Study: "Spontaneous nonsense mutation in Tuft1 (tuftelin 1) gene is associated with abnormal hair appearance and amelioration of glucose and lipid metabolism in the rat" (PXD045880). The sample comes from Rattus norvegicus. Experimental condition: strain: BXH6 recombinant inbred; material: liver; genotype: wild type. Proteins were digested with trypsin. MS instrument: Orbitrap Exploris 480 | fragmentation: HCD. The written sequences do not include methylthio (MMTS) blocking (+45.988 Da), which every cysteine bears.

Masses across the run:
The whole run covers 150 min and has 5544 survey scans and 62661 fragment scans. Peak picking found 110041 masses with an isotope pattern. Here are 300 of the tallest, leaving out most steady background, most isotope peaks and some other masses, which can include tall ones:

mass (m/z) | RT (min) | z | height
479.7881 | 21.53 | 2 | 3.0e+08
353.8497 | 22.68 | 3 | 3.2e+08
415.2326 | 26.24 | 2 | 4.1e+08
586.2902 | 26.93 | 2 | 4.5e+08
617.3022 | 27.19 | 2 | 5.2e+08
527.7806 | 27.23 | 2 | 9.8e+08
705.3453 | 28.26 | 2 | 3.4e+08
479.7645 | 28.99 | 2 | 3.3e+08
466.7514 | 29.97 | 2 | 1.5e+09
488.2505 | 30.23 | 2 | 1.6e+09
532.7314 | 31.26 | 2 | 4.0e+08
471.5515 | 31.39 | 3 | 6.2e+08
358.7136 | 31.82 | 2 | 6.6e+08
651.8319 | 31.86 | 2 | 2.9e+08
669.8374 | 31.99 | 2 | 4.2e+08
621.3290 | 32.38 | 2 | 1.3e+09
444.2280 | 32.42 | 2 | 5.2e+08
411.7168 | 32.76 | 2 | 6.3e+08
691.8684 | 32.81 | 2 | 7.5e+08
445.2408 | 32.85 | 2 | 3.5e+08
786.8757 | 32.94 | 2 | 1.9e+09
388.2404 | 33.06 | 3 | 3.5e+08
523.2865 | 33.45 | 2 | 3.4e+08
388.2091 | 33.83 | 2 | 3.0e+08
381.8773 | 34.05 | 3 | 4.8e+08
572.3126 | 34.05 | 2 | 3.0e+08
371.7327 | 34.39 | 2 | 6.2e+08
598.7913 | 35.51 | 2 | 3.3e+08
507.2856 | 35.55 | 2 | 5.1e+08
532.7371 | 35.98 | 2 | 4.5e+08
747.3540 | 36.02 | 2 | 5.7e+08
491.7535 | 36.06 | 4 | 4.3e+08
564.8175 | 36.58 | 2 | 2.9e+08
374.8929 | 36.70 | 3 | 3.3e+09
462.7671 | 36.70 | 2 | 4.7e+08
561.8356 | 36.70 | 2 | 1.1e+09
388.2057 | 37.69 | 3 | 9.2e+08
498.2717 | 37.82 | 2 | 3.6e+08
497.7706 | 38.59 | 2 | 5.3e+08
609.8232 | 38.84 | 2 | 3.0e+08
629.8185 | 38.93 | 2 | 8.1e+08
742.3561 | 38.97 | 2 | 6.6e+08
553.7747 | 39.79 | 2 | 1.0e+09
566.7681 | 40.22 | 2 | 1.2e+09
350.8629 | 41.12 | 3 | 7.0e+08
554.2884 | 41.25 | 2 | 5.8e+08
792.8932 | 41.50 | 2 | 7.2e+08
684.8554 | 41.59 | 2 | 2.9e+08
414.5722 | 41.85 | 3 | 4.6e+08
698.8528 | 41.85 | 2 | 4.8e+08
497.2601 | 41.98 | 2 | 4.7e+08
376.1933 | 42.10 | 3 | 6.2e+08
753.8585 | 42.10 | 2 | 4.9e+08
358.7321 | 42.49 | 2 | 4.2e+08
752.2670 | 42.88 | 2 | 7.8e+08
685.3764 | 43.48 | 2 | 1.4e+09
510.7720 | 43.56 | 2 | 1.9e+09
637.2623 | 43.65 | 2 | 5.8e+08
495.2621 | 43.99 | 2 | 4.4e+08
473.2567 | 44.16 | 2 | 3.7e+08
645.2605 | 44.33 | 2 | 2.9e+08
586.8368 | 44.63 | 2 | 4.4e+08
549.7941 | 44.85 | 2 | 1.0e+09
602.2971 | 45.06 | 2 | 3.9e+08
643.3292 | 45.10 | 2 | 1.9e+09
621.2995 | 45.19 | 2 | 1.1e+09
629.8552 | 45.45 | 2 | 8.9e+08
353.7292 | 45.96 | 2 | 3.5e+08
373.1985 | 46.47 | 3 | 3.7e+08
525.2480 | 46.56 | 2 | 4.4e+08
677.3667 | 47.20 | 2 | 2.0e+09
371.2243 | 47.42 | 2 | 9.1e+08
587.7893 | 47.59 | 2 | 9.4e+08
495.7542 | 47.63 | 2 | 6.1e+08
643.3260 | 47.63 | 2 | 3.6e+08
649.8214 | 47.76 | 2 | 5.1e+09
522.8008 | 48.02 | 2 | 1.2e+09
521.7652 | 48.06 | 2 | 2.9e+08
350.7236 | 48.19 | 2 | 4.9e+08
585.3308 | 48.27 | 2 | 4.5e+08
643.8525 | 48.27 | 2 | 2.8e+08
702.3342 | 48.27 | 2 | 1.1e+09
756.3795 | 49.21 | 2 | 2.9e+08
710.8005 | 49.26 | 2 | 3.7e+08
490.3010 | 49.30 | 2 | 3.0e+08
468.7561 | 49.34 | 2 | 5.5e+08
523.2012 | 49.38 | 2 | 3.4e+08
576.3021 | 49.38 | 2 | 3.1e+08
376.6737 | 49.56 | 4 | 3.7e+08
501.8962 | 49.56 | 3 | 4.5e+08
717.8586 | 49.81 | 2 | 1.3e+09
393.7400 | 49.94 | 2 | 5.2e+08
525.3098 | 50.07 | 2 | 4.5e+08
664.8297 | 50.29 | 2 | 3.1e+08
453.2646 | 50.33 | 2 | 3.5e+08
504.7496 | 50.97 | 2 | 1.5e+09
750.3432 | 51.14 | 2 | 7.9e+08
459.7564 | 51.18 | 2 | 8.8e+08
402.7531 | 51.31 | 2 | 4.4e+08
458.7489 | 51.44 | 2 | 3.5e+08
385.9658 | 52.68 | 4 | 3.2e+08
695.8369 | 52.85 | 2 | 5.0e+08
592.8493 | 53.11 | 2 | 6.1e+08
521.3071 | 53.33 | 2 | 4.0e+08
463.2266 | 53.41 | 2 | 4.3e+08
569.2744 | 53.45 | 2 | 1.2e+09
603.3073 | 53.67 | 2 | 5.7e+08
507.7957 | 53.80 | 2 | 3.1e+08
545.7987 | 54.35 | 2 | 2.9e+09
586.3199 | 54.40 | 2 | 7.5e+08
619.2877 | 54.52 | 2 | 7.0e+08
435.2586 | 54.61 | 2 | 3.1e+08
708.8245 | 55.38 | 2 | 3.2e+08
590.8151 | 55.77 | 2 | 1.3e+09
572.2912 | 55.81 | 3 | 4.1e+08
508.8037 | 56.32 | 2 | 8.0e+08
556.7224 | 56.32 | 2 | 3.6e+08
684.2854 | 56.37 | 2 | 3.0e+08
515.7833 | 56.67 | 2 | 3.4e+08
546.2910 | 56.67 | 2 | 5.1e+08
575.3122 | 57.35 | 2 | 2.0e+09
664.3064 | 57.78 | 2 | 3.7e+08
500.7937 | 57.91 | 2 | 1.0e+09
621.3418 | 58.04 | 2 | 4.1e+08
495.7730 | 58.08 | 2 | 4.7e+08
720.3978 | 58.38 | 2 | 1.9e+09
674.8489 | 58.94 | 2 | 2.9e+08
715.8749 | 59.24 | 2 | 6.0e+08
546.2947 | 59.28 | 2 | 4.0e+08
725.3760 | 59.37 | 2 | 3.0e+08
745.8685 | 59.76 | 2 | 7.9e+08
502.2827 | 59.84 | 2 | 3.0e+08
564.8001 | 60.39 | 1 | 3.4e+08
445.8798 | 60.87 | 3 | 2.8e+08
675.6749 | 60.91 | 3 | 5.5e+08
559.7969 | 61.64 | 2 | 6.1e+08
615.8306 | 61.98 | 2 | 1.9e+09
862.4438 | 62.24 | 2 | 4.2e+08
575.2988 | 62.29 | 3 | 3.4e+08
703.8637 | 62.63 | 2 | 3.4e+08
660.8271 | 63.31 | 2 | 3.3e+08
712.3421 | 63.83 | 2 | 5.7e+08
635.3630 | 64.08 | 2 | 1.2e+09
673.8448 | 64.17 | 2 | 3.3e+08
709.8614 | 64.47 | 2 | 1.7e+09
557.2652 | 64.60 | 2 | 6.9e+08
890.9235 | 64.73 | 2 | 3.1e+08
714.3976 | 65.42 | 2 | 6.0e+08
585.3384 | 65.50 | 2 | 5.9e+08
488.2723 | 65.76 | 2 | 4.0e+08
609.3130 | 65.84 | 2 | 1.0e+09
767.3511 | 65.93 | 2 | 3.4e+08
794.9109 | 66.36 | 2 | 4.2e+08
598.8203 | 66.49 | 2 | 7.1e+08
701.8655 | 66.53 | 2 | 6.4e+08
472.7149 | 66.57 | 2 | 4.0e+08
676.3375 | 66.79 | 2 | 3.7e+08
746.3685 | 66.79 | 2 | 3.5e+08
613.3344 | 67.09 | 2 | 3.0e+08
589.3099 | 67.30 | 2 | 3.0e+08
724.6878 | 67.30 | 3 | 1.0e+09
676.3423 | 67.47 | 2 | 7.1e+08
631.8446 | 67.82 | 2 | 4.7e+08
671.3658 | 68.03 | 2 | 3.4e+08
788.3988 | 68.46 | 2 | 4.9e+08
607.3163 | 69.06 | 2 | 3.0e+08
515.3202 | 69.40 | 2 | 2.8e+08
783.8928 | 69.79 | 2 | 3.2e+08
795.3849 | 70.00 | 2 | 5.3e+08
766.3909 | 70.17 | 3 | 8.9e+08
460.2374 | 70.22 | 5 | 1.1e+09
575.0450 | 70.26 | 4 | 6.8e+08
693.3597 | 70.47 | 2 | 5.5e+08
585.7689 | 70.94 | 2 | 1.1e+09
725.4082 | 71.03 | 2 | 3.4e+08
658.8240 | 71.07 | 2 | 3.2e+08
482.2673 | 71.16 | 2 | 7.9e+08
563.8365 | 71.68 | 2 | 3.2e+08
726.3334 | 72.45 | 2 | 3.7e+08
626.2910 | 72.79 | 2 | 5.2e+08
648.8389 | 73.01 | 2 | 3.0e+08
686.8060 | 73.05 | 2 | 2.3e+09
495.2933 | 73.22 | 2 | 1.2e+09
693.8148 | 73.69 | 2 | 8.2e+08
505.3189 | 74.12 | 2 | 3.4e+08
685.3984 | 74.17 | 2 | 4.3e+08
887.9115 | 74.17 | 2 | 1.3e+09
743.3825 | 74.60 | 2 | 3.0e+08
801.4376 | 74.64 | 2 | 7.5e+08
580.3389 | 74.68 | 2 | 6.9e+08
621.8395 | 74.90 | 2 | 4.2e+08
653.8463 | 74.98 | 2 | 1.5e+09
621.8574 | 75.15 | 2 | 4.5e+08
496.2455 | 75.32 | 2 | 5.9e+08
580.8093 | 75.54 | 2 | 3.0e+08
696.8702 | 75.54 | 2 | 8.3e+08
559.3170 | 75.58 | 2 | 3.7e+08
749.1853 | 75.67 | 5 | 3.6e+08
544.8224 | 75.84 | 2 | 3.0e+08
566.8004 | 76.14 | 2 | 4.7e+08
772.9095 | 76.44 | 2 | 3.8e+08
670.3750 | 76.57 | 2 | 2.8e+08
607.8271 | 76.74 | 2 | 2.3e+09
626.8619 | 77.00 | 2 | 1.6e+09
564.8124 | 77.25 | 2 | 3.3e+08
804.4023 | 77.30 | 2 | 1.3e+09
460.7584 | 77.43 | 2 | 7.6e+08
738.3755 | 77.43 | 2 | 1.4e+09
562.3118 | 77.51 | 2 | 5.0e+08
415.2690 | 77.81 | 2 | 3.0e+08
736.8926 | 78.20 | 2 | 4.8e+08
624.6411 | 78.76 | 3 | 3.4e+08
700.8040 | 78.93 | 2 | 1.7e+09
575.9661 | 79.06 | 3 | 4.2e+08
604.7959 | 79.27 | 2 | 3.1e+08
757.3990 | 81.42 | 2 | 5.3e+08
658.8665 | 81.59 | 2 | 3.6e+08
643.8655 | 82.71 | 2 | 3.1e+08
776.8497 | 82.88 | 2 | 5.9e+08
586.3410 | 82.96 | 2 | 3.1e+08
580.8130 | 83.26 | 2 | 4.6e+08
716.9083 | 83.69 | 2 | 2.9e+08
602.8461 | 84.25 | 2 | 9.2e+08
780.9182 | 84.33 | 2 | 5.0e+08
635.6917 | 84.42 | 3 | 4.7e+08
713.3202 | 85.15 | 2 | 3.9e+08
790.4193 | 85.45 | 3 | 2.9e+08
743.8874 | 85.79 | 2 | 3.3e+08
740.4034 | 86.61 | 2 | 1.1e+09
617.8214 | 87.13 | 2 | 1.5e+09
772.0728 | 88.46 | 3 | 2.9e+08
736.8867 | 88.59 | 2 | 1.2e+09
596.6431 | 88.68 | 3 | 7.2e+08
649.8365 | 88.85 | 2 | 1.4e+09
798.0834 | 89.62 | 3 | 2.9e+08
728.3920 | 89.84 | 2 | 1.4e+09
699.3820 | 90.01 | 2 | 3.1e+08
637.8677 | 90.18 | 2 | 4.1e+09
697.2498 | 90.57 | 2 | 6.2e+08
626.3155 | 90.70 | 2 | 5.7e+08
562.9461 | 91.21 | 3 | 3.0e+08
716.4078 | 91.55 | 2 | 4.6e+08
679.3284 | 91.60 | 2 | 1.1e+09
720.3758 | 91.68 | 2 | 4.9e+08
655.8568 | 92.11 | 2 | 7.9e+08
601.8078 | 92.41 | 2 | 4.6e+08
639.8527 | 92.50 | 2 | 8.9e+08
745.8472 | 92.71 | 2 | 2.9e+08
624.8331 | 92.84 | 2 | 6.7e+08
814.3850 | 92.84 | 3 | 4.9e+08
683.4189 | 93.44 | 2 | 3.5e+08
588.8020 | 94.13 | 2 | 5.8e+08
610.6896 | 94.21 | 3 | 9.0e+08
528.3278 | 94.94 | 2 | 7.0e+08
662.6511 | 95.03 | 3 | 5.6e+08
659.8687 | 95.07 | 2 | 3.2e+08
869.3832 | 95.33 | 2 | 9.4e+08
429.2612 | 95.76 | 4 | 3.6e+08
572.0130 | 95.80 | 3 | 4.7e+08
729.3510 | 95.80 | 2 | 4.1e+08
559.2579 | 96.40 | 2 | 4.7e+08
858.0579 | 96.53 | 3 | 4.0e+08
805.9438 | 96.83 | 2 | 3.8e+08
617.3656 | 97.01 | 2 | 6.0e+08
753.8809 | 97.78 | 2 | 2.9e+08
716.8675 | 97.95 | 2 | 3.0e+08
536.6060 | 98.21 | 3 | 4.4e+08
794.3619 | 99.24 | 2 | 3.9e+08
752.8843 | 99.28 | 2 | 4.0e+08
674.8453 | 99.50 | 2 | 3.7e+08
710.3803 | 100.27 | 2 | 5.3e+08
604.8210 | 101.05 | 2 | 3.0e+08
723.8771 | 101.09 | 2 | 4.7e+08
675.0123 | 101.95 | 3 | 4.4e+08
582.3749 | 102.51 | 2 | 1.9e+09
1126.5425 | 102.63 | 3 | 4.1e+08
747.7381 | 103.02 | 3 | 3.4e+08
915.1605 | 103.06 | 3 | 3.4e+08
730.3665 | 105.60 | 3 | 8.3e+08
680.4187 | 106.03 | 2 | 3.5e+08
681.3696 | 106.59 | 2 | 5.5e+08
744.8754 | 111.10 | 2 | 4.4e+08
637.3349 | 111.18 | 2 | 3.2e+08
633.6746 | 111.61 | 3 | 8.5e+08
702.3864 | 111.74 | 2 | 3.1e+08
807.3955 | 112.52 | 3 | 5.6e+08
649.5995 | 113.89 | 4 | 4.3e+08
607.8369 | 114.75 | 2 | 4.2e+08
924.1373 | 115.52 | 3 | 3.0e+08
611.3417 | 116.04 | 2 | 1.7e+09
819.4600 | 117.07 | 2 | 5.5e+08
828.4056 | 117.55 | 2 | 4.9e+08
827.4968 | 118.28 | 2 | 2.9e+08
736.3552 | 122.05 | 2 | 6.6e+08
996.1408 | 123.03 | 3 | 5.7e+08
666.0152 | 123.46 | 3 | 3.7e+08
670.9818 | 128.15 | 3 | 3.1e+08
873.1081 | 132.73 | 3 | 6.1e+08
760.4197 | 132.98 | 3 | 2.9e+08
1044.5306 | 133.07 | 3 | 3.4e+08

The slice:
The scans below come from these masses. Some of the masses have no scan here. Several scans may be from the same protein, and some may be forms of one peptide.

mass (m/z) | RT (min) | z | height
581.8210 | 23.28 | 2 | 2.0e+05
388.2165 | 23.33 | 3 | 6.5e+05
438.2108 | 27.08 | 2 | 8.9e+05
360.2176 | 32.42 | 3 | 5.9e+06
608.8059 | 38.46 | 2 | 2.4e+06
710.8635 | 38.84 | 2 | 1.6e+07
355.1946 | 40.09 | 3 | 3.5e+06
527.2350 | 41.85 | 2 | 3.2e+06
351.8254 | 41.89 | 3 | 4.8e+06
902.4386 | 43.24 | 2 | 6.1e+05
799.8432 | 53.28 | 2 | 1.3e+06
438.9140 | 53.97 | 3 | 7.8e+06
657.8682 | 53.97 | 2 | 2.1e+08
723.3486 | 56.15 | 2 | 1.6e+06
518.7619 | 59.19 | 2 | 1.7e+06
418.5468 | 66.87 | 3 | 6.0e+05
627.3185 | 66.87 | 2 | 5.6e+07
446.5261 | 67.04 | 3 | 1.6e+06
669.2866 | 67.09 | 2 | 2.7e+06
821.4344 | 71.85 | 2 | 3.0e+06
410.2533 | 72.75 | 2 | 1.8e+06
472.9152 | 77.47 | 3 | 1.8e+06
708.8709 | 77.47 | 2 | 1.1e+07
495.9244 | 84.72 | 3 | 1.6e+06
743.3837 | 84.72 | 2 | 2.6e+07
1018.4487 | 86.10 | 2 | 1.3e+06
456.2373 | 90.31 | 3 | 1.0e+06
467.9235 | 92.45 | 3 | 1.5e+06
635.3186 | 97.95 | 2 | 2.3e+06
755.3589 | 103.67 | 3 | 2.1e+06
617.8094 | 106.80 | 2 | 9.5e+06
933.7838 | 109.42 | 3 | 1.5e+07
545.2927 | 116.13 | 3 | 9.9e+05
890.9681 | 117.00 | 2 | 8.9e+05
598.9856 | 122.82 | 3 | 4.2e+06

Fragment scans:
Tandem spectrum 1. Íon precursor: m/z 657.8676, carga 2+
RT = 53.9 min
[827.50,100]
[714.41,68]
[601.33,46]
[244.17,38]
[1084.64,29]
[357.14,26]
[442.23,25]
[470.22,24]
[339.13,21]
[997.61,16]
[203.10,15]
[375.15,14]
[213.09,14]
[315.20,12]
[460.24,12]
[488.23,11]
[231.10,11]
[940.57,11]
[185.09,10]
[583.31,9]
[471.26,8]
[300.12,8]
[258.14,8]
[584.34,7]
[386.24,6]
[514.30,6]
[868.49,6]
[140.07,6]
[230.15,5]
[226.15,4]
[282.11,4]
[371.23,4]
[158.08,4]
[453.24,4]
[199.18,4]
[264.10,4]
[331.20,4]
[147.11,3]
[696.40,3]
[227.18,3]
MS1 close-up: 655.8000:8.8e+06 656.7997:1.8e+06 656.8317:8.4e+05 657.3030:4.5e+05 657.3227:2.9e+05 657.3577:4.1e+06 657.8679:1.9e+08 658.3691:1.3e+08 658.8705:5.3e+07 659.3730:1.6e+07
Peptide call: ETSGIILSQAAPK, 0.99
Annotation: y8 (827.50) | b7 (714.41) | b6 (601.33) | y2 (244.17) | y11 (1084.64) | b4-H2O (357.14) | b5-H2O (470.22) | y10 (997.61) | a2 (203.10) | b4 (375.15) | b2-H2O (213.09) | y3 (315.20) | a5 (460.24) | b5 (488.23) | b2 (231.10) | y9 (940.57) | b6-H2O (583.31) | b3-H2O (300.12) | int SGI (258.14) | y12-H2O++ (584.34) | y4 (386.24) | y5 (514.30) | y2-H2O (226.15) | int SGII (371.23) | int II-CO (199.18) | y1 (147.11) | b7-H2O (696.40) | int II (227.18)

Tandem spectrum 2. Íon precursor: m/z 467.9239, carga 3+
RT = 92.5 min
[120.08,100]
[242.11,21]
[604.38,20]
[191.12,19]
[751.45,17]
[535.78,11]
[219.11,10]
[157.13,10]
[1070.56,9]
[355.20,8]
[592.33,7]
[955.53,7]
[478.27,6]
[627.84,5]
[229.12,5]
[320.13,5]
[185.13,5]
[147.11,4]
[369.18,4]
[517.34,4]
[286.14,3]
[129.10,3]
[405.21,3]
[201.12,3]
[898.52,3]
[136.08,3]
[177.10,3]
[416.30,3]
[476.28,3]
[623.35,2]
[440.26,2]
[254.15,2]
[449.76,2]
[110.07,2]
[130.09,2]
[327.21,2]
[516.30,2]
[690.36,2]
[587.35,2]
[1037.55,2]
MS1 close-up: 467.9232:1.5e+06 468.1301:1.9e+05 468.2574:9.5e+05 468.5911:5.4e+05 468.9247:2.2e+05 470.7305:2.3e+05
Peptide call: FALDGFFSTIRK, 0.99
Annotation: Imm-F (120.08) | y5 (604.38) | a2 (191.12) | y6 (751.45) | y9++ (535.78) | b2 (219.11) | int AL-CO (157.13) | y9 (1070.56) | y10++ (592.33) | y8 (955.53) | y8++ (478.27) | y11++ (627.84) | int LD (229.12) | int DGF (320.13) | int AL (185.13) | y1 (147.11) | y4 (517.34) | int LDG (286.14) | y1-H2O (129.10) | int LD-CO (201.12) | y7 (898.52) | y3 (416.30) | y7++ (449.76) | y1-NH3 (130.09) | y5-NH3 (587.35)

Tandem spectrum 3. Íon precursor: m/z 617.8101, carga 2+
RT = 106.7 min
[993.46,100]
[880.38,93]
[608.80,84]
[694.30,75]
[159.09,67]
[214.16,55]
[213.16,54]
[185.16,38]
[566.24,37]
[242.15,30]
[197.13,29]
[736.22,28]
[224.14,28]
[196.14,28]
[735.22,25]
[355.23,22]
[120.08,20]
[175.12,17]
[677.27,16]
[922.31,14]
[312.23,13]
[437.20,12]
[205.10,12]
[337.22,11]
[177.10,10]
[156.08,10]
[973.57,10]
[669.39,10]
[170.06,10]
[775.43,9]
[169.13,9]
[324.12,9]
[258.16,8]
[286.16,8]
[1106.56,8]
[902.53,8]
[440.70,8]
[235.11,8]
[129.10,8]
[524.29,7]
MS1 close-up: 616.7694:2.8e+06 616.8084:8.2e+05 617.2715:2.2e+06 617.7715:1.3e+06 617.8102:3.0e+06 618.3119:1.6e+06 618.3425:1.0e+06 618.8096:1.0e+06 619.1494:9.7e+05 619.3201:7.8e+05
Peptide call: QLLWQELCR, 0.99
Annotation: y7 (993.46) | y6 (880.38) | precursor-H2O++ (608.80) | y5 (694.30) | Imm-W (159.09) | a2 (214.16) | y4 (566.24) | b2 (242.15) | b2-H2O (224.14) | b3 (355.23) | y1 (175.12) | y5-NH3 (677.27) | y3 (437.20) | b3-H2O (337.22) | y2 (324.12) | y8 (1106.56) | y6++ (440.70) | b4-NH3 (524.29)

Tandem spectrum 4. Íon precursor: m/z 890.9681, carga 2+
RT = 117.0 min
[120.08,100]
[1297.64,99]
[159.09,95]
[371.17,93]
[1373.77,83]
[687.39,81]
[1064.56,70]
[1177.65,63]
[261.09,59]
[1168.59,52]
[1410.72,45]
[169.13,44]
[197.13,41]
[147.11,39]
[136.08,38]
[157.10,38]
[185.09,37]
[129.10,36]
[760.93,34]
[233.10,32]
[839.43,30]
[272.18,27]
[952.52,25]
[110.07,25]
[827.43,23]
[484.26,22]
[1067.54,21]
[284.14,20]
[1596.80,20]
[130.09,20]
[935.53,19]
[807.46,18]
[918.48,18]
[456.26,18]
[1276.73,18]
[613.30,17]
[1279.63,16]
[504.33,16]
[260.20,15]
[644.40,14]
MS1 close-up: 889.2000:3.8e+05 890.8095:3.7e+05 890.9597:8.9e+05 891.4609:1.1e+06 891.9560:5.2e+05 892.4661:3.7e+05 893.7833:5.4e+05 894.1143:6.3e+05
Peptide call: EMFPVIEQYGDILVK, 0.98
Annotation: Imm-F (120.08) | y12 (1373.77) | y12++ (687.39) | y9 (1064.56) | y10 (1177.65) | b2 (261.09) | int PV-CO (169.13) | int PV (197.13) | y1 (147.11) | Imm-Y (136.08) | y1-H2O (129.10) | y13++ (760.93) | a2 (233.10) | y1-NH3 (130.09) | y8 (935.53) | y7 (807.46) | y11 (1276.73) | y6 (644.40)

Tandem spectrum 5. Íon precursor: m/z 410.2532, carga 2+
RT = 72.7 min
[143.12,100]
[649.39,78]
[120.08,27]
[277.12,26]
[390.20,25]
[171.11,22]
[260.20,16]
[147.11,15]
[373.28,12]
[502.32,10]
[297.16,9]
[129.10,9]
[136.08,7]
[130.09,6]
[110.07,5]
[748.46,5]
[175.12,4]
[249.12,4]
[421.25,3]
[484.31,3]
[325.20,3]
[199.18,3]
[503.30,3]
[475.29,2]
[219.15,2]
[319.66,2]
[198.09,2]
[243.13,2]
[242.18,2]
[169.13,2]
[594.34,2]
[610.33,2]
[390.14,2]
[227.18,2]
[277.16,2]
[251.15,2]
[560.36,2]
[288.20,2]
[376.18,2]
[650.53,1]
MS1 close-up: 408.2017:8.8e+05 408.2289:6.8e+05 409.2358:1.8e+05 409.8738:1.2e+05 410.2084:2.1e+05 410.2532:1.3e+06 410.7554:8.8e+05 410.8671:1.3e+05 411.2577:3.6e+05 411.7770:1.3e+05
Peptide call: AVFELLK, 0.99
Annotation: a2 (143.12) | y5 (649.39) | Imm-F (120.08) | int FE (277.12) | int FEL (390.20) | b2 (171.11) | y2 (260.20) | y1 (147.11) | y3 (373.28) | y4 (502.32) | y1-H2O (129.10) | y1-NH3 (130.09) | y6 (748.46) | int FE-CO (249.12) | y4-H2O (484.31) | y5++ (325.20) | int LL-CO (199.18) | int EL (243.13) | y2-H2O (242.18) | int LL (227.18) | int VFE (376.18)

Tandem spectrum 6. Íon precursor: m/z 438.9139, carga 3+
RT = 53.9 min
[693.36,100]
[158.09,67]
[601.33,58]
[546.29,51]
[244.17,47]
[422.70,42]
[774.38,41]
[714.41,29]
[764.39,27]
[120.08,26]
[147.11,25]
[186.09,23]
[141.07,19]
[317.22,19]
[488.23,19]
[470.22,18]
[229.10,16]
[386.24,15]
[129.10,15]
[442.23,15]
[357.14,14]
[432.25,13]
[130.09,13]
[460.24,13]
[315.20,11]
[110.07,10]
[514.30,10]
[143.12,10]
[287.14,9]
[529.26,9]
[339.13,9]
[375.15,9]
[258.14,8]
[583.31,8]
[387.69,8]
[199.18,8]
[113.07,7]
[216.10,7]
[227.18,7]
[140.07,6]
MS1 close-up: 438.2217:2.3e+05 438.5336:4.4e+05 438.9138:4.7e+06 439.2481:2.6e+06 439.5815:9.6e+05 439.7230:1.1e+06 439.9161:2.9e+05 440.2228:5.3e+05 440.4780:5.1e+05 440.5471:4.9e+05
The same neutral mass as scan 1, in a different charge state and at about the same time. Shared peaks include scan 1's b4, b5, y1, y2, y3, y4 and y5.
Peptide call: ETSGIILSQAAPK, 0.99
Annotation: y2 (244.17) | y1 (147.11) | b5 (488.23) | b5-H2O (470.22) | y4 (386.24) | y1-H2O (129.10) | b4-H2O (357.14) | y1-NH3 (130.09) | a5 (460.24) | y3 (315.20) | y5 (514.30) | int SQA (287.14) | b4 (375.15) | int SGI (258.14) | b6-H2O (583.31)

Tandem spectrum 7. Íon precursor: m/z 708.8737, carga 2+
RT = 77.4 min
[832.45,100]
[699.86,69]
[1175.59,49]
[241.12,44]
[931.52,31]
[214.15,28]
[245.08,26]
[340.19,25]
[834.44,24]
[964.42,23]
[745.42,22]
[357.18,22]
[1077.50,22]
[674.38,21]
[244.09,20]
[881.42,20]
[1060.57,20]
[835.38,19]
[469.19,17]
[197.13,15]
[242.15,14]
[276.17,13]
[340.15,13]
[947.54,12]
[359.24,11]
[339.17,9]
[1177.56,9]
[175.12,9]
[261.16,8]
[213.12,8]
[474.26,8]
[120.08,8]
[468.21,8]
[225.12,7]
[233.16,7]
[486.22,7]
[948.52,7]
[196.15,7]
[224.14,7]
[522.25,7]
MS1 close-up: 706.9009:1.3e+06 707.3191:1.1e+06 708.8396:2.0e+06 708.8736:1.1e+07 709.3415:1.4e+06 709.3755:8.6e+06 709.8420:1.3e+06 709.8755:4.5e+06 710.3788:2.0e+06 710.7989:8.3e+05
Peptide call: QLDEVSASIDALR, 0.99
Annotation: y8 (832.45) | precursor-H2O++ (699.86) | y11 (1175.59) | y9 (931.52) | a2 (214.15) | int DE (245.08) | y7 (745.42) | b3 (357.18) | y6 (674.38) | y10 (1060.57) | b4-NH3 (469.19) | b2 (242.15) | b3-NH3 (340.15) | y3 (359.24) | b3-H2O (339.17) | y1 (175.12) | y4 (474.26) | b4-H2O (468.21) | b2-NH3 (225.12) | b4 (486.22) | b2-H2O (224.14)

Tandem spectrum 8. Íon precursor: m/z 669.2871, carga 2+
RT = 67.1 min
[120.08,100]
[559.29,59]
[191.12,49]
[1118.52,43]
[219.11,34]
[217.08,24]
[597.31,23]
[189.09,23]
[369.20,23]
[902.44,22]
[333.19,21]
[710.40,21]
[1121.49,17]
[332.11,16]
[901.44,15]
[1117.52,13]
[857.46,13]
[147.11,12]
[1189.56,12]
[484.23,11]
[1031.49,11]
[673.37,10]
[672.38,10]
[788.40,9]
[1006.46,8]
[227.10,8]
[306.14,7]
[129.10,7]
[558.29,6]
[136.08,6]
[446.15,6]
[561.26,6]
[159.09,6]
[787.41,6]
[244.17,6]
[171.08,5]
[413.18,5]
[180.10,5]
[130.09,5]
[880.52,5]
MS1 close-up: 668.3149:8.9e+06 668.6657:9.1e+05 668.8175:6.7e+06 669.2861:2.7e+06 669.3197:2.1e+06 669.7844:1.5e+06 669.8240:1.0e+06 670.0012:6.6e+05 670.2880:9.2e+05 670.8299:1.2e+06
Peptide call: SEDCFILDHGR, 0.99
Annotation: Imm-F (120.08) | b2 (217.08) | y5 (597.31) | a2 (189.09) | y3 (369.20) | y6 (710.40) | y9 (1121.49) | b3 (332.11) | y7 (857.46) | y4 (484.23) | y8 (1006.46)
Probably mixed in: FASENDLPEWK (2+, m/z 668.32): y1 (147.11) | b2 (219.11) | b3 (306.14) | y2 (333.19) | y4 (559.29) | y7 (901.44) | y9 (1117.52)

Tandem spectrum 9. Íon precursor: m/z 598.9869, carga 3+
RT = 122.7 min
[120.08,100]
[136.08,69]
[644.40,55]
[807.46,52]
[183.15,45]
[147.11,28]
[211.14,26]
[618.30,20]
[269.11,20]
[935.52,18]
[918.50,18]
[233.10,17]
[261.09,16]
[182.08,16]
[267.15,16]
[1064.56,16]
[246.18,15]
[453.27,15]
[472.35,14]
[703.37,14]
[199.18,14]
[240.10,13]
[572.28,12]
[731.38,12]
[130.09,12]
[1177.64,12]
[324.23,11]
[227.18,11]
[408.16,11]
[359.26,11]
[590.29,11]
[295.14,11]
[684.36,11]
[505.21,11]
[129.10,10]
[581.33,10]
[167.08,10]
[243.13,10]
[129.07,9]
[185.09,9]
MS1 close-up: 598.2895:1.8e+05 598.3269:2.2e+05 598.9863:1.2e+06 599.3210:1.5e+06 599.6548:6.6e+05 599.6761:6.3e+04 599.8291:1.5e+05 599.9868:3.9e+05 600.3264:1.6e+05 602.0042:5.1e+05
Peptide call: EMFPIIEQYGDILVK, 0.99
Annotation: Imm-F (120.08) | Imm-Y (136.08) | y6 (644.40) | y7 (807.46) | int PI-CO (183.15) | y1 (147.11) | int PI (211.14) | b5 (618.30) | y8 (935.52) | y8-NH3 (918.50) | a2 (233.10) | b2 (261.09) | y9 (1064.56) | y2 (246.18) | int PIIE (453.27) | y4 (472.35) | int II-CO (199.18) | b6 (731.38) | y1-NH3 (130.09) | y10 (1177.64) | int PII (324.23) | int II (227.18) | b3 (408.16) | y3 (359.26) | b4 (505.21) | y1-H2O (129.10) | int PIIEQ (581.33) | int IE (243.13)

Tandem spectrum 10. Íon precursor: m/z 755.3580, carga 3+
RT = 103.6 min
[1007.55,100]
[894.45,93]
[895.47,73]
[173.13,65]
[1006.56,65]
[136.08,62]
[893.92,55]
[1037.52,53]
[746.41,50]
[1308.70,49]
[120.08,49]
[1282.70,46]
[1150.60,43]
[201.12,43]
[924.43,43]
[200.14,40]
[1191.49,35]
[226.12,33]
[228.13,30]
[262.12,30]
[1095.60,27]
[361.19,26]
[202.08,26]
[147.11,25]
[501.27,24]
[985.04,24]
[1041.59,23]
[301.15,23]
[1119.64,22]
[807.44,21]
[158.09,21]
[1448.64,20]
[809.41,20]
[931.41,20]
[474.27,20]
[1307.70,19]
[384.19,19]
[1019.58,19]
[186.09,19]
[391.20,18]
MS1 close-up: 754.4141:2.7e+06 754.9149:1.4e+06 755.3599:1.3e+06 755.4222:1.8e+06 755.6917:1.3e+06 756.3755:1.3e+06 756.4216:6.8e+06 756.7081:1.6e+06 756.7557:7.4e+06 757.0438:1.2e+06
Peptide call: TGVGYPQLSAVMECADAAHGLK, 0.60
Annotation: Imm-Y (136.08) | y17++ (893.92) | y11 (1191.49) | y1 (147.11) | y14 (1448.64) | y9 (931.41)

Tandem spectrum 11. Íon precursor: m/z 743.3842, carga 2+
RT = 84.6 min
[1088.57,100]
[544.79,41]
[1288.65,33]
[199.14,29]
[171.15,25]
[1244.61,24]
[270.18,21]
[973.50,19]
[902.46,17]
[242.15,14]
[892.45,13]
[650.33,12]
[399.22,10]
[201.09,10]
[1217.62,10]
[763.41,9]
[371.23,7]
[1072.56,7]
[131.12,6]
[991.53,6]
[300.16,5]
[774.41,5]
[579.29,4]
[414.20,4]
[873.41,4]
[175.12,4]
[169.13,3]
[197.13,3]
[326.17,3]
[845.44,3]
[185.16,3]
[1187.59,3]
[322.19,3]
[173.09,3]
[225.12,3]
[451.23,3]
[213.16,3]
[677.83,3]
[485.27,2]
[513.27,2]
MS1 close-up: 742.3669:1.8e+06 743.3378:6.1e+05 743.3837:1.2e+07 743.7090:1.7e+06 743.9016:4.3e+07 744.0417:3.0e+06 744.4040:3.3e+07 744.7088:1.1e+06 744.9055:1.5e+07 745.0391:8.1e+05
Peptide call: LQGDVAGALEDLER, 0.99
Annotation: y12 (1244.61) | y9 (973.50) | y8 (902.46) | b2 (242.15) | y10 (1072.56) | y6 (774.41) | b4 (414.20) | y1 (175.12) | y7 (845.44) | y11 (1187.59) | b2-NH3 (225.12) | y13-H2O++ (677.83) | a5 (485.27) | b5 (513.27)

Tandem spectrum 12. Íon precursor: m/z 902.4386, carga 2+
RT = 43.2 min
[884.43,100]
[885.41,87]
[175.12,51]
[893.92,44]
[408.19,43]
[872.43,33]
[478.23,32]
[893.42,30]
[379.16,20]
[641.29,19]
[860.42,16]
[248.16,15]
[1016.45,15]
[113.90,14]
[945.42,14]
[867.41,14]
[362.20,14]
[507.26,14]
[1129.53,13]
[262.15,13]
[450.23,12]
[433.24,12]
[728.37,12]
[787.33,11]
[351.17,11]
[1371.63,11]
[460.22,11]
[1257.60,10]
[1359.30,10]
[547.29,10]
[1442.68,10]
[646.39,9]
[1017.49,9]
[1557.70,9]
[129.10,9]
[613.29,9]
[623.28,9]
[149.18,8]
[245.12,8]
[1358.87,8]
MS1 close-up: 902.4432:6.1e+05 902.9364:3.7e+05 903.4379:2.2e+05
Peptide call: GREEWESAALQNANTK, 0.99
Annotation: precursor-NH3++ (893.92) | precursor-H2O++ (893.42) | y2 (248.16) | b9 (1016.45) | b8 (945.42) | y3 (362.20) | b10 (1129.53) | y4 (433.24) | b6 (787.33) | b12 (1371.63) | b11 (1257.60) | y5 (547.29) | b13 (1442.68) | y1-H2O (129.10)

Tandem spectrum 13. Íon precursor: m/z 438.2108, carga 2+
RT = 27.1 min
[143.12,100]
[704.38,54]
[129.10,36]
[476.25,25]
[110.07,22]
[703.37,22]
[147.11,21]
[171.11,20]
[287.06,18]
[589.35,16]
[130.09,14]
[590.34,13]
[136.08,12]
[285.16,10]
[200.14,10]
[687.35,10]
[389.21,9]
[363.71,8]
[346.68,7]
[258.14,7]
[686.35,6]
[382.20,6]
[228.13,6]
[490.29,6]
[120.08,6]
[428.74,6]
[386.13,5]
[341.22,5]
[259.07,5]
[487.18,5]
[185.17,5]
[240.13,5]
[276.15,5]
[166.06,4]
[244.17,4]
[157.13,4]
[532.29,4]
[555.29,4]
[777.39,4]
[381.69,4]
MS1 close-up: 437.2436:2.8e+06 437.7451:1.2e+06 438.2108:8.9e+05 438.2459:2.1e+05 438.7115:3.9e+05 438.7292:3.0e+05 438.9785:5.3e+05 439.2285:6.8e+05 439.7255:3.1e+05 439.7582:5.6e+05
Peptide call: CHVTIEK, 0.99
Annotation: y1-H2O (129.10) | Imm-H (110.07) | y1 (147.11) | b2 (287.06) | y1-NH3 (130.09) | y6++ (363.71) | y2-H2O (258.14) | y4 (490.29) | b3 (386.13) | a2 (259.07) | b4 (487.18) | y2 (276.15)

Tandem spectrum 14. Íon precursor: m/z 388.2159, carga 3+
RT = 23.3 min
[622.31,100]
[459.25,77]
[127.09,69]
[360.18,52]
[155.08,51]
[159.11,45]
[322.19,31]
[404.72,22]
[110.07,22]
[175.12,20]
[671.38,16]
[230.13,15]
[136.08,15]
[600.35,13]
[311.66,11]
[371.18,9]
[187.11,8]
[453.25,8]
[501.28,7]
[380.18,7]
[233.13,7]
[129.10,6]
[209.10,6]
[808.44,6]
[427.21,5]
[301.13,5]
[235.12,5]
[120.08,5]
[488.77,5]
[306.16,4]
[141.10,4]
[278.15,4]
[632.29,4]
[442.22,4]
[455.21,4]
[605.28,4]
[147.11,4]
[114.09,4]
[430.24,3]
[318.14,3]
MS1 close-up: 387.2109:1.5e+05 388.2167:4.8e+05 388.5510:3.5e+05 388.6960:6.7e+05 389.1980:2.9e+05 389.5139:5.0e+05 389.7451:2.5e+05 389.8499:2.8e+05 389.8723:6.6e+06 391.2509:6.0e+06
Peptide call: SVAPHAVASPAR, 0.99
Annotation: b10++ (459.25) | a2 (159.11) | y8++ (404.72) | Imm-H (110.07) | y1 (175.12) | y7 (671.38) | y6 (600.35) | b2 (187.11) | y9++ (453.25) | y5 (501.28) | y8 (808.44) | y10++ (488.77) | int APH (306.16) | y4 (430.24)

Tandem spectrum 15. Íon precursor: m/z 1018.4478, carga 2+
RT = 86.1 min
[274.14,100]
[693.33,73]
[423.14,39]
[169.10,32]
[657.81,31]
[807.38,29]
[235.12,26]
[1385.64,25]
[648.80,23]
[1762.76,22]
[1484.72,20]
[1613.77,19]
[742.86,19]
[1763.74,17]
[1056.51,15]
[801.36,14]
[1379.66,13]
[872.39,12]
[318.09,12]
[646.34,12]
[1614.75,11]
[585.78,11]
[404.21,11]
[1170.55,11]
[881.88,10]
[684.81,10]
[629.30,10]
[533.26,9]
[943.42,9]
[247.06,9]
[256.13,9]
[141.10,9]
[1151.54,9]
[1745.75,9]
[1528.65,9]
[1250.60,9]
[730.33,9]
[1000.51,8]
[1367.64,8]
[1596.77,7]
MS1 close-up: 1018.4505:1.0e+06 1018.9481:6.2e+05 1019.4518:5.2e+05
Peptide call: HPHDIIDDINSGAVECPAS, 0.99
Annotation: y3 (274.14) | b13++ (693.33) | y4 (423.14) | int PA (169.10) | b12++ (657.81) | b15++ (807.38) | b2 (235.12) | b13 (1385.64) | b12-H2O++ (648.80) | b16 (1762.76) | b14 (1484.72) | b15 (1613.77) | b14++ (742.86) | b9 (1056.51) | int CPA (318.09) | b10++ (585.78) | b10 (1170.55) | b16++ (881.88) | b13-NH3++ (684.81) | b11++ (629.30) | b8 (943.42) | int CP (247.06) | y3-H2O (256.13) | int PA-CO (141.10) | b13-H2O (1367.64)

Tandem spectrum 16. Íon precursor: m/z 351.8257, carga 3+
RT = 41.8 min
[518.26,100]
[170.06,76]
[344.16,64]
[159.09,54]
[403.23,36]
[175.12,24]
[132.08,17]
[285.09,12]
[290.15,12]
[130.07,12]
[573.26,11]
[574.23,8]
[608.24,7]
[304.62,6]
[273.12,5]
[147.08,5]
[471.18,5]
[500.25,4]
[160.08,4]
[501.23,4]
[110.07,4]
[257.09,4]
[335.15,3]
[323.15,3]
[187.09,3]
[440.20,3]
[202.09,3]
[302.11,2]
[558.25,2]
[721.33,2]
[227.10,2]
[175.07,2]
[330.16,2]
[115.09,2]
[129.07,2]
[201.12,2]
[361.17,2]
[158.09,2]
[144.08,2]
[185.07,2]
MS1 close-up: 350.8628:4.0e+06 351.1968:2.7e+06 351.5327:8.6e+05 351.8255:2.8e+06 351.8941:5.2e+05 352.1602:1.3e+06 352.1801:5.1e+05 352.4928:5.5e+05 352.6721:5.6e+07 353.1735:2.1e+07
Peptide call: SSSALHFCR, 0.90
Annotation: y1 (175.12) | y4 (608.24) | y4++ (304.62) | a2 (147.08) | y3 (471.18) | Imm-H (110.07) | y7++ (440.20) | y5 (721.33) | b2 (175.07) | y5++ (361.17) | y1-NH3 (158.09)

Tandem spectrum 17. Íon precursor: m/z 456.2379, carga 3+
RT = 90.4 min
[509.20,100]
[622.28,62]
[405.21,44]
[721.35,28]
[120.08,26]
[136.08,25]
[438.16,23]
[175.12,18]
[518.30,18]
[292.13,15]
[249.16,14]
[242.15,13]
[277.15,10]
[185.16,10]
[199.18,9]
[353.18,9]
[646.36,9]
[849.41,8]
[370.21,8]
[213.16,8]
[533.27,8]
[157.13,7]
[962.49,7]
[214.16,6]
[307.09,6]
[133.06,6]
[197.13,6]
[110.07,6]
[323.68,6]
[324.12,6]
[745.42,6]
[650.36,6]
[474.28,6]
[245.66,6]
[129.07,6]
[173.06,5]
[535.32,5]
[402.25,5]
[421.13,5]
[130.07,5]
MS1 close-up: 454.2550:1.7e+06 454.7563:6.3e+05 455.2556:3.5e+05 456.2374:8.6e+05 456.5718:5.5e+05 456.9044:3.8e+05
Peptide call: IYQLQVLANCR, 0.99
Annotation: y4 (509.20) | y5 (622.28) | b3 (405.21) | y6 (721.35) | Imm-Y (136.08) | y3 (438.16) | y1 (175.12) | b4 (518.30) | int YQ (292.13) | a2 (249.16) | int QL (242.15) | b2 (277.15) | int VL-CO (185.16) | b5 (646.36) | y7 (849.41) | int QLQ (370.21) | int VL (213.16) | int YQLQ (533.27) | y8 (962.49) | int QL-CO (214.16) | y2-NH3 (307.09) | y2 (324.12) | b6 (745.42) | y3-NH3 (421.13)

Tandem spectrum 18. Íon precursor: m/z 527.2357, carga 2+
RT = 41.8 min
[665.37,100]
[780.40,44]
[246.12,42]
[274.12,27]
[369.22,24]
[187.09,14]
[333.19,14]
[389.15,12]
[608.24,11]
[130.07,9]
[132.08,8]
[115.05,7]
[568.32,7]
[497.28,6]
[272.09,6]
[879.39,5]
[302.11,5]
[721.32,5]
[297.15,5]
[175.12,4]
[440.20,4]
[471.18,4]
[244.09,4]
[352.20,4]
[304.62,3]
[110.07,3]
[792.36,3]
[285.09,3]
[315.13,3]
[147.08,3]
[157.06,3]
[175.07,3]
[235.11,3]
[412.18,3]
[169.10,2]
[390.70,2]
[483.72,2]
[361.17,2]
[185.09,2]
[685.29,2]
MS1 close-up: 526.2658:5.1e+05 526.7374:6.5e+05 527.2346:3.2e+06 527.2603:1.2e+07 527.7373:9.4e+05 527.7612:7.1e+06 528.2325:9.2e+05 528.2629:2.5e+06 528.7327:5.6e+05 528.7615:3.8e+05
Same neutral mass as scan 16, at another charge and at about the same time. Recurring here: scan 16's b2, y1, y3, y4, y4++, y5, y5++ and y7++.
Peptide call: SSSALHFCR, 0.99
Annotation: y4 (608.24) | y7 (879.39) | y5 (721.32) | y1 (175.12) | y7++ (440.20) | y3 (471.18) | b3-H2O (244.09) | y4++ (304.62) | Imm-H (110.07) | y6 (792.36) | b4-H2O (315.13) | a2 (147.08) | b2-H2O (157.06) | b2 (175.07) | y8++ (483.72) | y5++ (361.17)

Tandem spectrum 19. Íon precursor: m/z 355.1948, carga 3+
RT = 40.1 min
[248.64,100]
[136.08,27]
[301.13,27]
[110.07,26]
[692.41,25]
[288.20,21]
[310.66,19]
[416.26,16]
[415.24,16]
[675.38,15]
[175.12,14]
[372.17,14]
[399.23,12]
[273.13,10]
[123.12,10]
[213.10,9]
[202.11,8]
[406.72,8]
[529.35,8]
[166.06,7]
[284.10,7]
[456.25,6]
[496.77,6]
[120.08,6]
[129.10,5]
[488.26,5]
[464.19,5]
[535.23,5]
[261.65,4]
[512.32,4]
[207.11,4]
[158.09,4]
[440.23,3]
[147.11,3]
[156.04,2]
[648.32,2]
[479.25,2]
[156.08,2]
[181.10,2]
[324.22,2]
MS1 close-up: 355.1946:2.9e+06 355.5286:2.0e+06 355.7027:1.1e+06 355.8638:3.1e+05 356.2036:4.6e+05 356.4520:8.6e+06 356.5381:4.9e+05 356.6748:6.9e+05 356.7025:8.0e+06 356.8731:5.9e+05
Peptide call: AYHYLQLR, 0.99
Annotation: Imm-Y (136.08) | int YH (301.13) | Imm-H (110.07) | y5 (692.41) | y2 (288.20) | y3 (416.26) | y6++ (415.24) | y5-NH3 (675.38) | y1 (175.12) | b3 (372.17) | y3-NH3 (399.23) | int YH-CO (273.13) | y6-NH3++ (406.72) | y4 (529.35) | y7++ (496.77) | y7-NH3++ (488.26) | int YHY (464.19) | b4 (535.23) | y4-NH3 (512.32) | a2 (207.11) | y1-NH3 (158.09) | b5 (648.32)

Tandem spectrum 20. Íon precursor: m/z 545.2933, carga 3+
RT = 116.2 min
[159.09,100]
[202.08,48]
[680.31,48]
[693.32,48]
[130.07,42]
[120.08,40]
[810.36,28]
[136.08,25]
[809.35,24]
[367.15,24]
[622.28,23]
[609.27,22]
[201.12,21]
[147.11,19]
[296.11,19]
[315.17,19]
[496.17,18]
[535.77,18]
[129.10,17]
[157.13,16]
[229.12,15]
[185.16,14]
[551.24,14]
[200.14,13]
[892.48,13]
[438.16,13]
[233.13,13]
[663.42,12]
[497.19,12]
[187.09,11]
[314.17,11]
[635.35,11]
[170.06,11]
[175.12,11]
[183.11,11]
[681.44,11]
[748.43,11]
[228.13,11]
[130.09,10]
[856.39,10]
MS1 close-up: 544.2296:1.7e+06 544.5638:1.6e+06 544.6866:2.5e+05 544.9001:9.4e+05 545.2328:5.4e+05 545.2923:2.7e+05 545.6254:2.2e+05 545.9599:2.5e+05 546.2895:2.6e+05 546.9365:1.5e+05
Peptide call: QLVLLNPYAALCNR, 0.99
Annotation: y6 (693.32) | Imm-Y (136.08) | y5 (622.28) | y4 (551.24) | y3 (438.16) | b6-H2O (663.42) | y1 (175.12) | b6 (681.44) | y7 (856.39)
Probably mixed in: SNLCATWEALEACK (3+, m/z 544.23): y1 (147.11) | b2 (202.08) | y2 (296.11) | b3 (315.17) | y3 (367.15) | y5 (609.27) | y6 (680.31) | y7 (809.35)

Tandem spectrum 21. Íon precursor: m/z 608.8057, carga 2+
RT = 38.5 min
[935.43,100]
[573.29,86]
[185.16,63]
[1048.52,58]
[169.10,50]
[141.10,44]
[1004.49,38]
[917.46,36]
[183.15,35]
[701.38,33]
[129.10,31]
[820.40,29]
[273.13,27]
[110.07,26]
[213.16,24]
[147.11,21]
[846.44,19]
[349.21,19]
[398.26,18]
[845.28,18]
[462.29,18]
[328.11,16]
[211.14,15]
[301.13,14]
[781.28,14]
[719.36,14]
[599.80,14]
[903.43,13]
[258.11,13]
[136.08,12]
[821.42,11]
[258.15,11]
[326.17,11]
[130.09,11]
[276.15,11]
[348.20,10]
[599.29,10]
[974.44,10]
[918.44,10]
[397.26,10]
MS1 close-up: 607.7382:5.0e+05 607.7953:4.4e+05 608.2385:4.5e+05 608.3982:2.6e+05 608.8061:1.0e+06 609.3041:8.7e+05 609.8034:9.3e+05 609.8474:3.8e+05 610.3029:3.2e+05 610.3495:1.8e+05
Peptide call: APIDTSNIEEK, 0.99
Annotation: y8 (935.43) | y10++ (573.29) | y9 (1048.52) | b2 (169.10) | a2 (141.10) | int PI-CO (183.15) | y1-H2O (129.10) | y7 (820.40) | y1 (147.11) | int PI (211.14) | y6 (719.36) | precursor-H2O++ (599.80) | y2-H2O (258.15) | int PID (326.17) | y1-NH3 (130.09) | y2 (276.15)

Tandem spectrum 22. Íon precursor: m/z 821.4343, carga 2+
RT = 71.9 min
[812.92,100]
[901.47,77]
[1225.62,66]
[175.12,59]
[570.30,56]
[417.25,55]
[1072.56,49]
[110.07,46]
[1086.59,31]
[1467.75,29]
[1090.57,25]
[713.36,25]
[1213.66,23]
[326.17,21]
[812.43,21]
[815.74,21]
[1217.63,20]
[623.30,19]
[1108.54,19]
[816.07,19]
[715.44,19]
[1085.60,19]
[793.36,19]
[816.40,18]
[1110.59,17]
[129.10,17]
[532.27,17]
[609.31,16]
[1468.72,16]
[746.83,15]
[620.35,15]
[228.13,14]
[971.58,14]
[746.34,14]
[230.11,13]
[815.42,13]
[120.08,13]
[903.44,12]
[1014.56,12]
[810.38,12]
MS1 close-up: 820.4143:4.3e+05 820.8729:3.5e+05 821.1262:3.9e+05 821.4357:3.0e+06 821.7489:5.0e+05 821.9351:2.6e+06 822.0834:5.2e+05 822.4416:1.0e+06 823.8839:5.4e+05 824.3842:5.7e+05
Compared with scan 11, this peptide measures about 156.10 Da heavier. The peaks in common include that scan's y1 and y10. Moved by the same mass: that scan's b4 to 570.30 (b5 here).
Peptide call: RLQGDVAGALEDLER, 0.90
Annotation: precursor-NH3++ (812.92) | b12 (1225.62) | y1 (175.12) | b5 (570.30) | y3 (417.25) | y10 (1072.56) | b14 (1467.75) | precursor-H2O++ (812.43) | b11 (1110.59) | y4 (532.27) | y14-NH3 (1468.72) | int VAG (228.13)

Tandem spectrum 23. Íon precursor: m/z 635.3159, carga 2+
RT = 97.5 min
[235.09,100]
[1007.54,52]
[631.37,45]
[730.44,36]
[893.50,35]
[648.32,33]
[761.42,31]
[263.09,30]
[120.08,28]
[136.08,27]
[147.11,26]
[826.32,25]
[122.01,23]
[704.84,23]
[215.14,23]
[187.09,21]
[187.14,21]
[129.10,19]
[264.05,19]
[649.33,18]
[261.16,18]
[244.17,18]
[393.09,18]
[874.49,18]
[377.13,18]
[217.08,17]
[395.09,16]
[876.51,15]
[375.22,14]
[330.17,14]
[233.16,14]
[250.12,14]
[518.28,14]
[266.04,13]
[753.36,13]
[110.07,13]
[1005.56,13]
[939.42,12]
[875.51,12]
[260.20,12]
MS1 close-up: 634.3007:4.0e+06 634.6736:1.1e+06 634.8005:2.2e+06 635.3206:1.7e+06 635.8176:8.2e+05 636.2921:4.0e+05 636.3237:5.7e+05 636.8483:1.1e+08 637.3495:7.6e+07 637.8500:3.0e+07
Peptide call: CLNYVLEELK, 0.99
Annotation: a2 (235.09) | y8 (1007.54) | y5 (631.37) | y6 (730.44) | y7 (893.50) | b2 (263.09) | Imm-Y (136.08) | y1 (147.11) | a1 (122.01) | y1-H2O (129.10) | b3 (377.13) | y4 (518.28) | y2 (260.20)

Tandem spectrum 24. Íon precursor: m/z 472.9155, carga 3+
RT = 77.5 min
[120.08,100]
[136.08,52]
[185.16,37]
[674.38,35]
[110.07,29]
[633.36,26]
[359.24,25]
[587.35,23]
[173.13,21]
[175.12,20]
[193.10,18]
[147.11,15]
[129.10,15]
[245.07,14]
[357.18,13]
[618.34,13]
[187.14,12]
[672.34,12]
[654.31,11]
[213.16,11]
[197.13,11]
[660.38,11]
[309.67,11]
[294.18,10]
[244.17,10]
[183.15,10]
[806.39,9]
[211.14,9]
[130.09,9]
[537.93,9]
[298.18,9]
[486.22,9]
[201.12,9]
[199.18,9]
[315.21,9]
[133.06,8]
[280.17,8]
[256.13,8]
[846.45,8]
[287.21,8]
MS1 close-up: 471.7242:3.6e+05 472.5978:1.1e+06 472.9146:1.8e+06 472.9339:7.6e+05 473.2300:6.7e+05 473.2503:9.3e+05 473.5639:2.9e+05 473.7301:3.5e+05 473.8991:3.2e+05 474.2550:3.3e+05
Same neutral mass as scan 7, in a different charge state and at about the same time. The peaks in common include scan 7's b3, b4, y1, y3 and y6.
Peptide call: QLDEVSASIDALR, 0.99
Annotation: y6 (674.38) | y3 (359.24) | y5 (587.35) | y1 (175.12) | b3 (357.18) | b6-H2O (654.31) | y5++ (294.18) | b4 (486.22)

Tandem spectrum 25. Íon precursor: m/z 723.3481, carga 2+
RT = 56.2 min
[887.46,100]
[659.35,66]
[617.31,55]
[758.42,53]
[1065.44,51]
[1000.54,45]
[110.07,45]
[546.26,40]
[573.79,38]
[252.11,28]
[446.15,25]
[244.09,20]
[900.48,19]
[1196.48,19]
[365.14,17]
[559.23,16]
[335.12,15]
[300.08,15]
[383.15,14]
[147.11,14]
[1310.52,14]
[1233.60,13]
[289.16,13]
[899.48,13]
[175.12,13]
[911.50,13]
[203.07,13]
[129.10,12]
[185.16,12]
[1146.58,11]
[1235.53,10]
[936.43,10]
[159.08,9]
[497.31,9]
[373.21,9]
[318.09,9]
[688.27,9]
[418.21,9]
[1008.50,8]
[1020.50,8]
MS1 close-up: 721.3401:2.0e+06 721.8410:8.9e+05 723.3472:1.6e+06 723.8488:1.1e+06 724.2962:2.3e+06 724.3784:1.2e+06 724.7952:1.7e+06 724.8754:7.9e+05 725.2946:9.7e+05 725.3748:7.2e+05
Peptide call: DSDQLEVIQENR, 0.99
Annotation: y7 (887.46) | y5 (659.35) | y6 (758.42) | y8 (1000.54) | y4 (546.26) | b4 (446.15) | int DQ (244.09) | b5 (559.23) | b3-H2O (300.08) | y2 (289.16) | y1 (175.12) | b2 (203.07) | b3 (318.09) | y3 (418.21)
Probably mixed in: HNMPPCDFSPEK (2+, m/z 724.30): y1 (147.11) | b2 (252.11) | y3 (373.21) | b3 (383.15) | y9 (1065.44) | y10 (1196.48) | y11 (1310.52)

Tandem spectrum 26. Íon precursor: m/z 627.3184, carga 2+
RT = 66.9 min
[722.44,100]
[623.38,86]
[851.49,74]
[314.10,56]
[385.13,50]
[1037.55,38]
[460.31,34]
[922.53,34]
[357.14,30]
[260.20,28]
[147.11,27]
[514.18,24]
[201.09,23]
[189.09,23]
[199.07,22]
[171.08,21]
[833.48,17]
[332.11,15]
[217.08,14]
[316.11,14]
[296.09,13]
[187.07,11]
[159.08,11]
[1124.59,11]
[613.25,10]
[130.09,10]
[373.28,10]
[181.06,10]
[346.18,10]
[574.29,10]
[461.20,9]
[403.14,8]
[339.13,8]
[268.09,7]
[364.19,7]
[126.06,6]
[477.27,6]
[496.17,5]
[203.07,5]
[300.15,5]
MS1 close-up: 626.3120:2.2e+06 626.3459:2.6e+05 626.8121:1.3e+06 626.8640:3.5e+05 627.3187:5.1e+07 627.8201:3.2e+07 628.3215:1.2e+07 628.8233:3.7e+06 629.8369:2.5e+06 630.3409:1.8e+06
Peptide call: ESDAEVYSIIK, 0.99
Annotation: y6 (722.44) | y5 (623.38) | y7 (851.49) | b3-H2O (314.10) | b4-H2O (385.13) | y9 (1037.55) | y4 (460.31) | y8 (922.53) | y2 (260.20) | y1 (147.11) | b5-H2O (514.18) | int AE (201.09) | a2 (189.09) | b2-H2O (199.07) | y7-H2O (833.48) | b3 (332.11) | b2 (217.08) | int DAE (316.11) | int DA (187.07) | int DA-CO (159.08) | y10 (1124.59) | b6-H2O (613.25) | y1-NH3 (130.09) | y3 (373.28) | int YSI-H2O (346.18) | b4 (403.14) | int YSI (364.19) | int YSII (477.27) | int SD (203.07) | int AEV (300.15)

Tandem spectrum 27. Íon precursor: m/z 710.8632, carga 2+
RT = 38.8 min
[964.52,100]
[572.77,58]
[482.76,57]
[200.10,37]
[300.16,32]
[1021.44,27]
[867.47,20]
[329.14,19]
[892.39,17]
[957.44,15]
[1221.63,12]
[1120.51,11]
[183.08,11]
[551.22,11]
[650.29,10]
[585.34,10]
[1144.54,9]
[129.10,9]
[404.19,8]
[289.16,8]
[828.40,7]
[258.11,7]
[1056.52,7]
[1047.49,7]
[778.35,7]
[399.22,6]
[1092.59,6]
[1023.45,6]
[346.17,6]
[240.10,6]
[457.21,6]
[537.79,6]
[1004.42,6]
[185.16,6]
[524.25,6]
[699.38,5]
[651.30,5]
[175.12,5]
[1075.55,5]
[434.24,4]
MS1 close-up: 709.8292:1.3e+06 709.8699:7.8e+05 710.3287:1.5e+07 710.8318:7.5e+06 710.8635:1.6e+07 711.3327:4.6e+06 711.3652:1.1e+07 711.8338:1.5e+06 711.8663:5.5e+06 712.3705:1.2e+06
Peptide call: AQEQPPANPEALR, 0.99
Annotation: y9 (964.52) | y9++ (482.76) | b2 (200.10) | y8 (867.47) | b3 (329.14) | y11 (1221.63) | b2-NH3 (183.08) | y5 (585.34) | int QE (258.11) | y10 (1092.59) | int QE-H2O (240.10) | b4 (457.21) | y10-H2O++ (537.79) | y6 (699.38) | b6 (651.30) | y1 (175.12) | y10-NH3 (1075.55) | y8++ (434.24)
Probably mixed in: ADIVENQVM(ox)DNR (2+, m/z 710.33): y2 (289.16) | b3 (300.16) | b4 (399.22) | y3 (404.19) | y4 (551.22) | y5 (650.29) | y6 (778.35) | y7 (892.39) | y8 (1021.44) | y9 (1120.51)

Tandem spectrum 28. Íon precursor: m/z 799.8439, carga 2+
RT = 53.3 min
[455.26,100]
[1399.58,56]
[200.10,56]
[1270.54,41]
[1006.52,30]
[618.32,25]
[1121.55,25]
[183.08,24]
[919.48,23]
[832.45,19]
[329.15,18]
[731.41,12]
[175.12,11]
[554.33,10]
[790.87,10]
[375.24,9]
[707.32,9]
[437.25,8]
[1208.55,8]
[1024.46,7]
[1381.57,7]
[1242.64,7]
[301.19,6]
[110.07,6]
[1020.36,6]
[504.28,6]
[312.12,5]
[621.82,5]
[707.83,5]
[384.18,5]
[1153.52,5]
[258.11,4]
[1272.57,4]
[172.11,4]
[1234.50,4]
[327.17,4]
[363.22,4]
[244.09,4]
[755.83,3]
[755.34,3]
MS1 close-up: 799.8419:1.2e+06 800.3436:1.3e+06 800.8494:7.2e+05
Peptide call: AQECDSSTLNESIR, 0.99
Annotation: y12 (1399.58) | b2 (200.10) | y11 (1270.54) | y9 (1006.52) | y5 (618.32) | y10 (1121.55) | b2-NH3 (183.08) | y8 (919.48) | y7 (832.45) | b3 (329.15) | y6 (731.41) | y1 (175.12) | y3 (375.24) | y12-H2O (1381.57) | y4 (504.28) | b3-NH3 (312.12) | int QE (258.11) | a2 (172.11) | int NE (244.09)

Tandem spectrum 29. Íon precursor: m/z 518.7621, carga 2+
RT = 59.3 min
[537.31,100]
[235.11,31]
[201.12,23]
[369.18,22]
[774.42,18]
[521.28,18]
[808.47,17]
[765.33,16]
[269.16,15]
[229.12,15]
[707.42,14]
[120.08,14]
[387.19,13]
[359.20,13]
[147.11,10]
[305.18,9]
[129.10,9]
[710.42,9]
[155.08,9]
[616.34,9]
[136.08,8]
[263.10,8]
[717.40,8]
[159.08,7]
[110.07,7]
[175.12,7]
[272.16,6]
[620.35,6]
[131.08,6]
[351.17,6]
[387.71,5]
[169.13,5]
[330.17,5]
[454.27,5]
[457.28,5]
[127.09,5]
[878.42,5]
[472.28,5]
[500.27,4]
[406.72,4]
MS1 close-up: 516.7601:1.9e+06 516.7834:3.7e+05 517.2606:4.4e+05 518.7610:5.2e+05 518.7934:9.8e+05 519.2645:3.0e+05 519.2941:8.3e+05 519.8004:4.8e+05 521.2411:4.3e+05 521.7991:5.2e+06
Peptide call: DFGPVGIM(ox)GK, 0.99
Annotation: a2 (235.11) | y8 (774.42) | y5 (521.28) | Imm-F (120.08) | y7++ (359.20) | y1 (147.11) | y1-H2O (129.10) | y8-CH4SO (710.42) | b2 (263.10) | y7 (717.40) | y6 (620.35) | y3 (351.17) | y8++ (387.71) | y5-CH4SO (457.28)

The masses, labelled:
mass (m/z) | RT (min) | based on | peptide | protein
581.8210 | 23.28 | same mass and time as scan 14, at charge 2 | SVAPHAVASPAR | Apoa5
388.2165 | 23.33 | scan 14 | SVAPHAVASPAR | Apoa5
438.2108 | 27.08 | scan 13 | CHVTIEK | Arih1
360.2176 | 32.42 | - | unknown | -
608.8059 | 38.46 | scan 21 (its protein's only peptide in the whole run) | APIDTSNIEEK | Exosc9 (rests on one peptide)
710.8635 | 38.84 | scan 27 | AQEQPPANPEALR | Prodh
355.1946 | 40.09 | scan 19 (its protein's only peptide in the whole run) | AYHYLQLR | Cox14 (rests on one peptide)
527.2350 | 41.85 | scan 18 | SSSALHFCR | Mmab
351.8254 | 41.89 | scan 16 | SSSALHFCR | Mmab
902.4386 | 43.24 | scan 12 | GREEWESAALQNANTK | Ubr4
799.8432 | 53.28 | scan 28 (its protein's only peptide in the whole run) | AQECDSSTLNESIR | Yipf6 (rests on one peptide)
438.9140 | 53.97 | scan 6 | ETSGIILSQAAPK | Hsd11b1
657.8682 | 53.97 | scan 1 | ETSGIILSQAAPK | Hsd11b1
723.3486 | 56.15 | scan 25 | DSDQLEVIQENR | Ubr4
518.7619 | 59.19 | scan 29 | DFGPVGIM(ox)GK | Cyp3a2 (or a close relative)
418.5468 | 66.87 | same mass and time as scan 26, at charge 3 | ESDAEVYSIIK | Shmt1
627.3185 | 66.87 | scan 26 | ESDAEVYSIIK | Shmt1
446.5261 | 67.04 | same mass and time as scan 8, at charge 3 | SEDCFILDHGR | Gsn
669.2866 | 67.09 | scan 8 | SEDCFILDHGR | Gsn
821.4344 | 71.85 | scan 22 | RLQGDVAGALEDLER | Ttc36
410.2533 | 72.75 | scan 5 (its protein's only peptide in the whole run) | AVFELLK | Podxl (rests on one peptide)
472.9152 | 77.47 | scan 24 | QLDEVSASIDALR | Hao2
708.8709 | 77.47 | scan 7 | QLDEVSASIDALR | Hao2
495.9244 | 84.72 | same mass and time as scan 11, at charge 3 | LQGDVAGALEDLER | Ttc36
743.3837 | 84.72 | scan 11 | LQGDVAGALEDLER | Ttc36
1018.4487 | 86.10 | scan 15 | HPHDIIDDINSGAVECPAS | Rpl12
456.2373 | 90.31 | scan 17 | IYQLQVLANCR | Shmt1
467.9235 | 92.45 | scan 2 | FALDGFFSTIRK | Hsd11b1
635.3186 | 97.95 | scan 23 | CLNYVLEELK | Prodh
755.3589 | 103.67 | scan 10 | TGVGYPQLSAVMECADAAHGLK (uncertain) | Gmpr2, if the peptide is right
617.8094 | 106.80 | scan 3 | QLLWQELCR | Prodh
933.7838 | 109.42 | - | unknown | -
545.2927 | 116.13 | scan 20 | QLVLLNPYAALCNR | Ttc36
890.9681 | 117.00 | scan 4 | EMFPVIEQYGDILVK | a variant or close relative of Cyp3a2
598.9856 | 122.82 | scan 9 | EMFPIIEQYGDILVK | Cyp3a2 (or a close relative)

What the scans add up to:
- Scans 1, 2 and 6: 2 peptides of 11-beta-hydroxysteroid dehydrogenase 1 (Hsd11b1, P16232). These scans cover residues 184-195 and 222-234 of its 288 residues.
- Scans 3, 23 and 27: 3 peptides of Proline dehydrogenase (Prodh, F1MAR6). These scans cover residues 52-64, 503-512 and 606-614 of its 626 residues.
- Scans 4, 9 and 29: 3 peptides of Cytochrome P450 3A2 (Cyp3a2, P05183) or of its close relatives.
- Scans 11, 20 and 22: 3 peptides of Tetratricopeptide repeat protein 36 (Ttc36, Q66H45). These scans cover residues 93-107 and 157-170 of its 186 residues.
- Scans 12 and 25: 2 peptides of E3 ubiquitin-protein ligase UBR4 (Ubr4, Q2TL32). These scans cover residues 1479-1490 and 4911-4926 of its 5194 residues.
- Scans 17 and 26: 2 peptides of Serine hydroxymethyltransferase (Shmt1, Q6TXG7). These scans cover residues 225-235 and 523-533 of its 681 residues.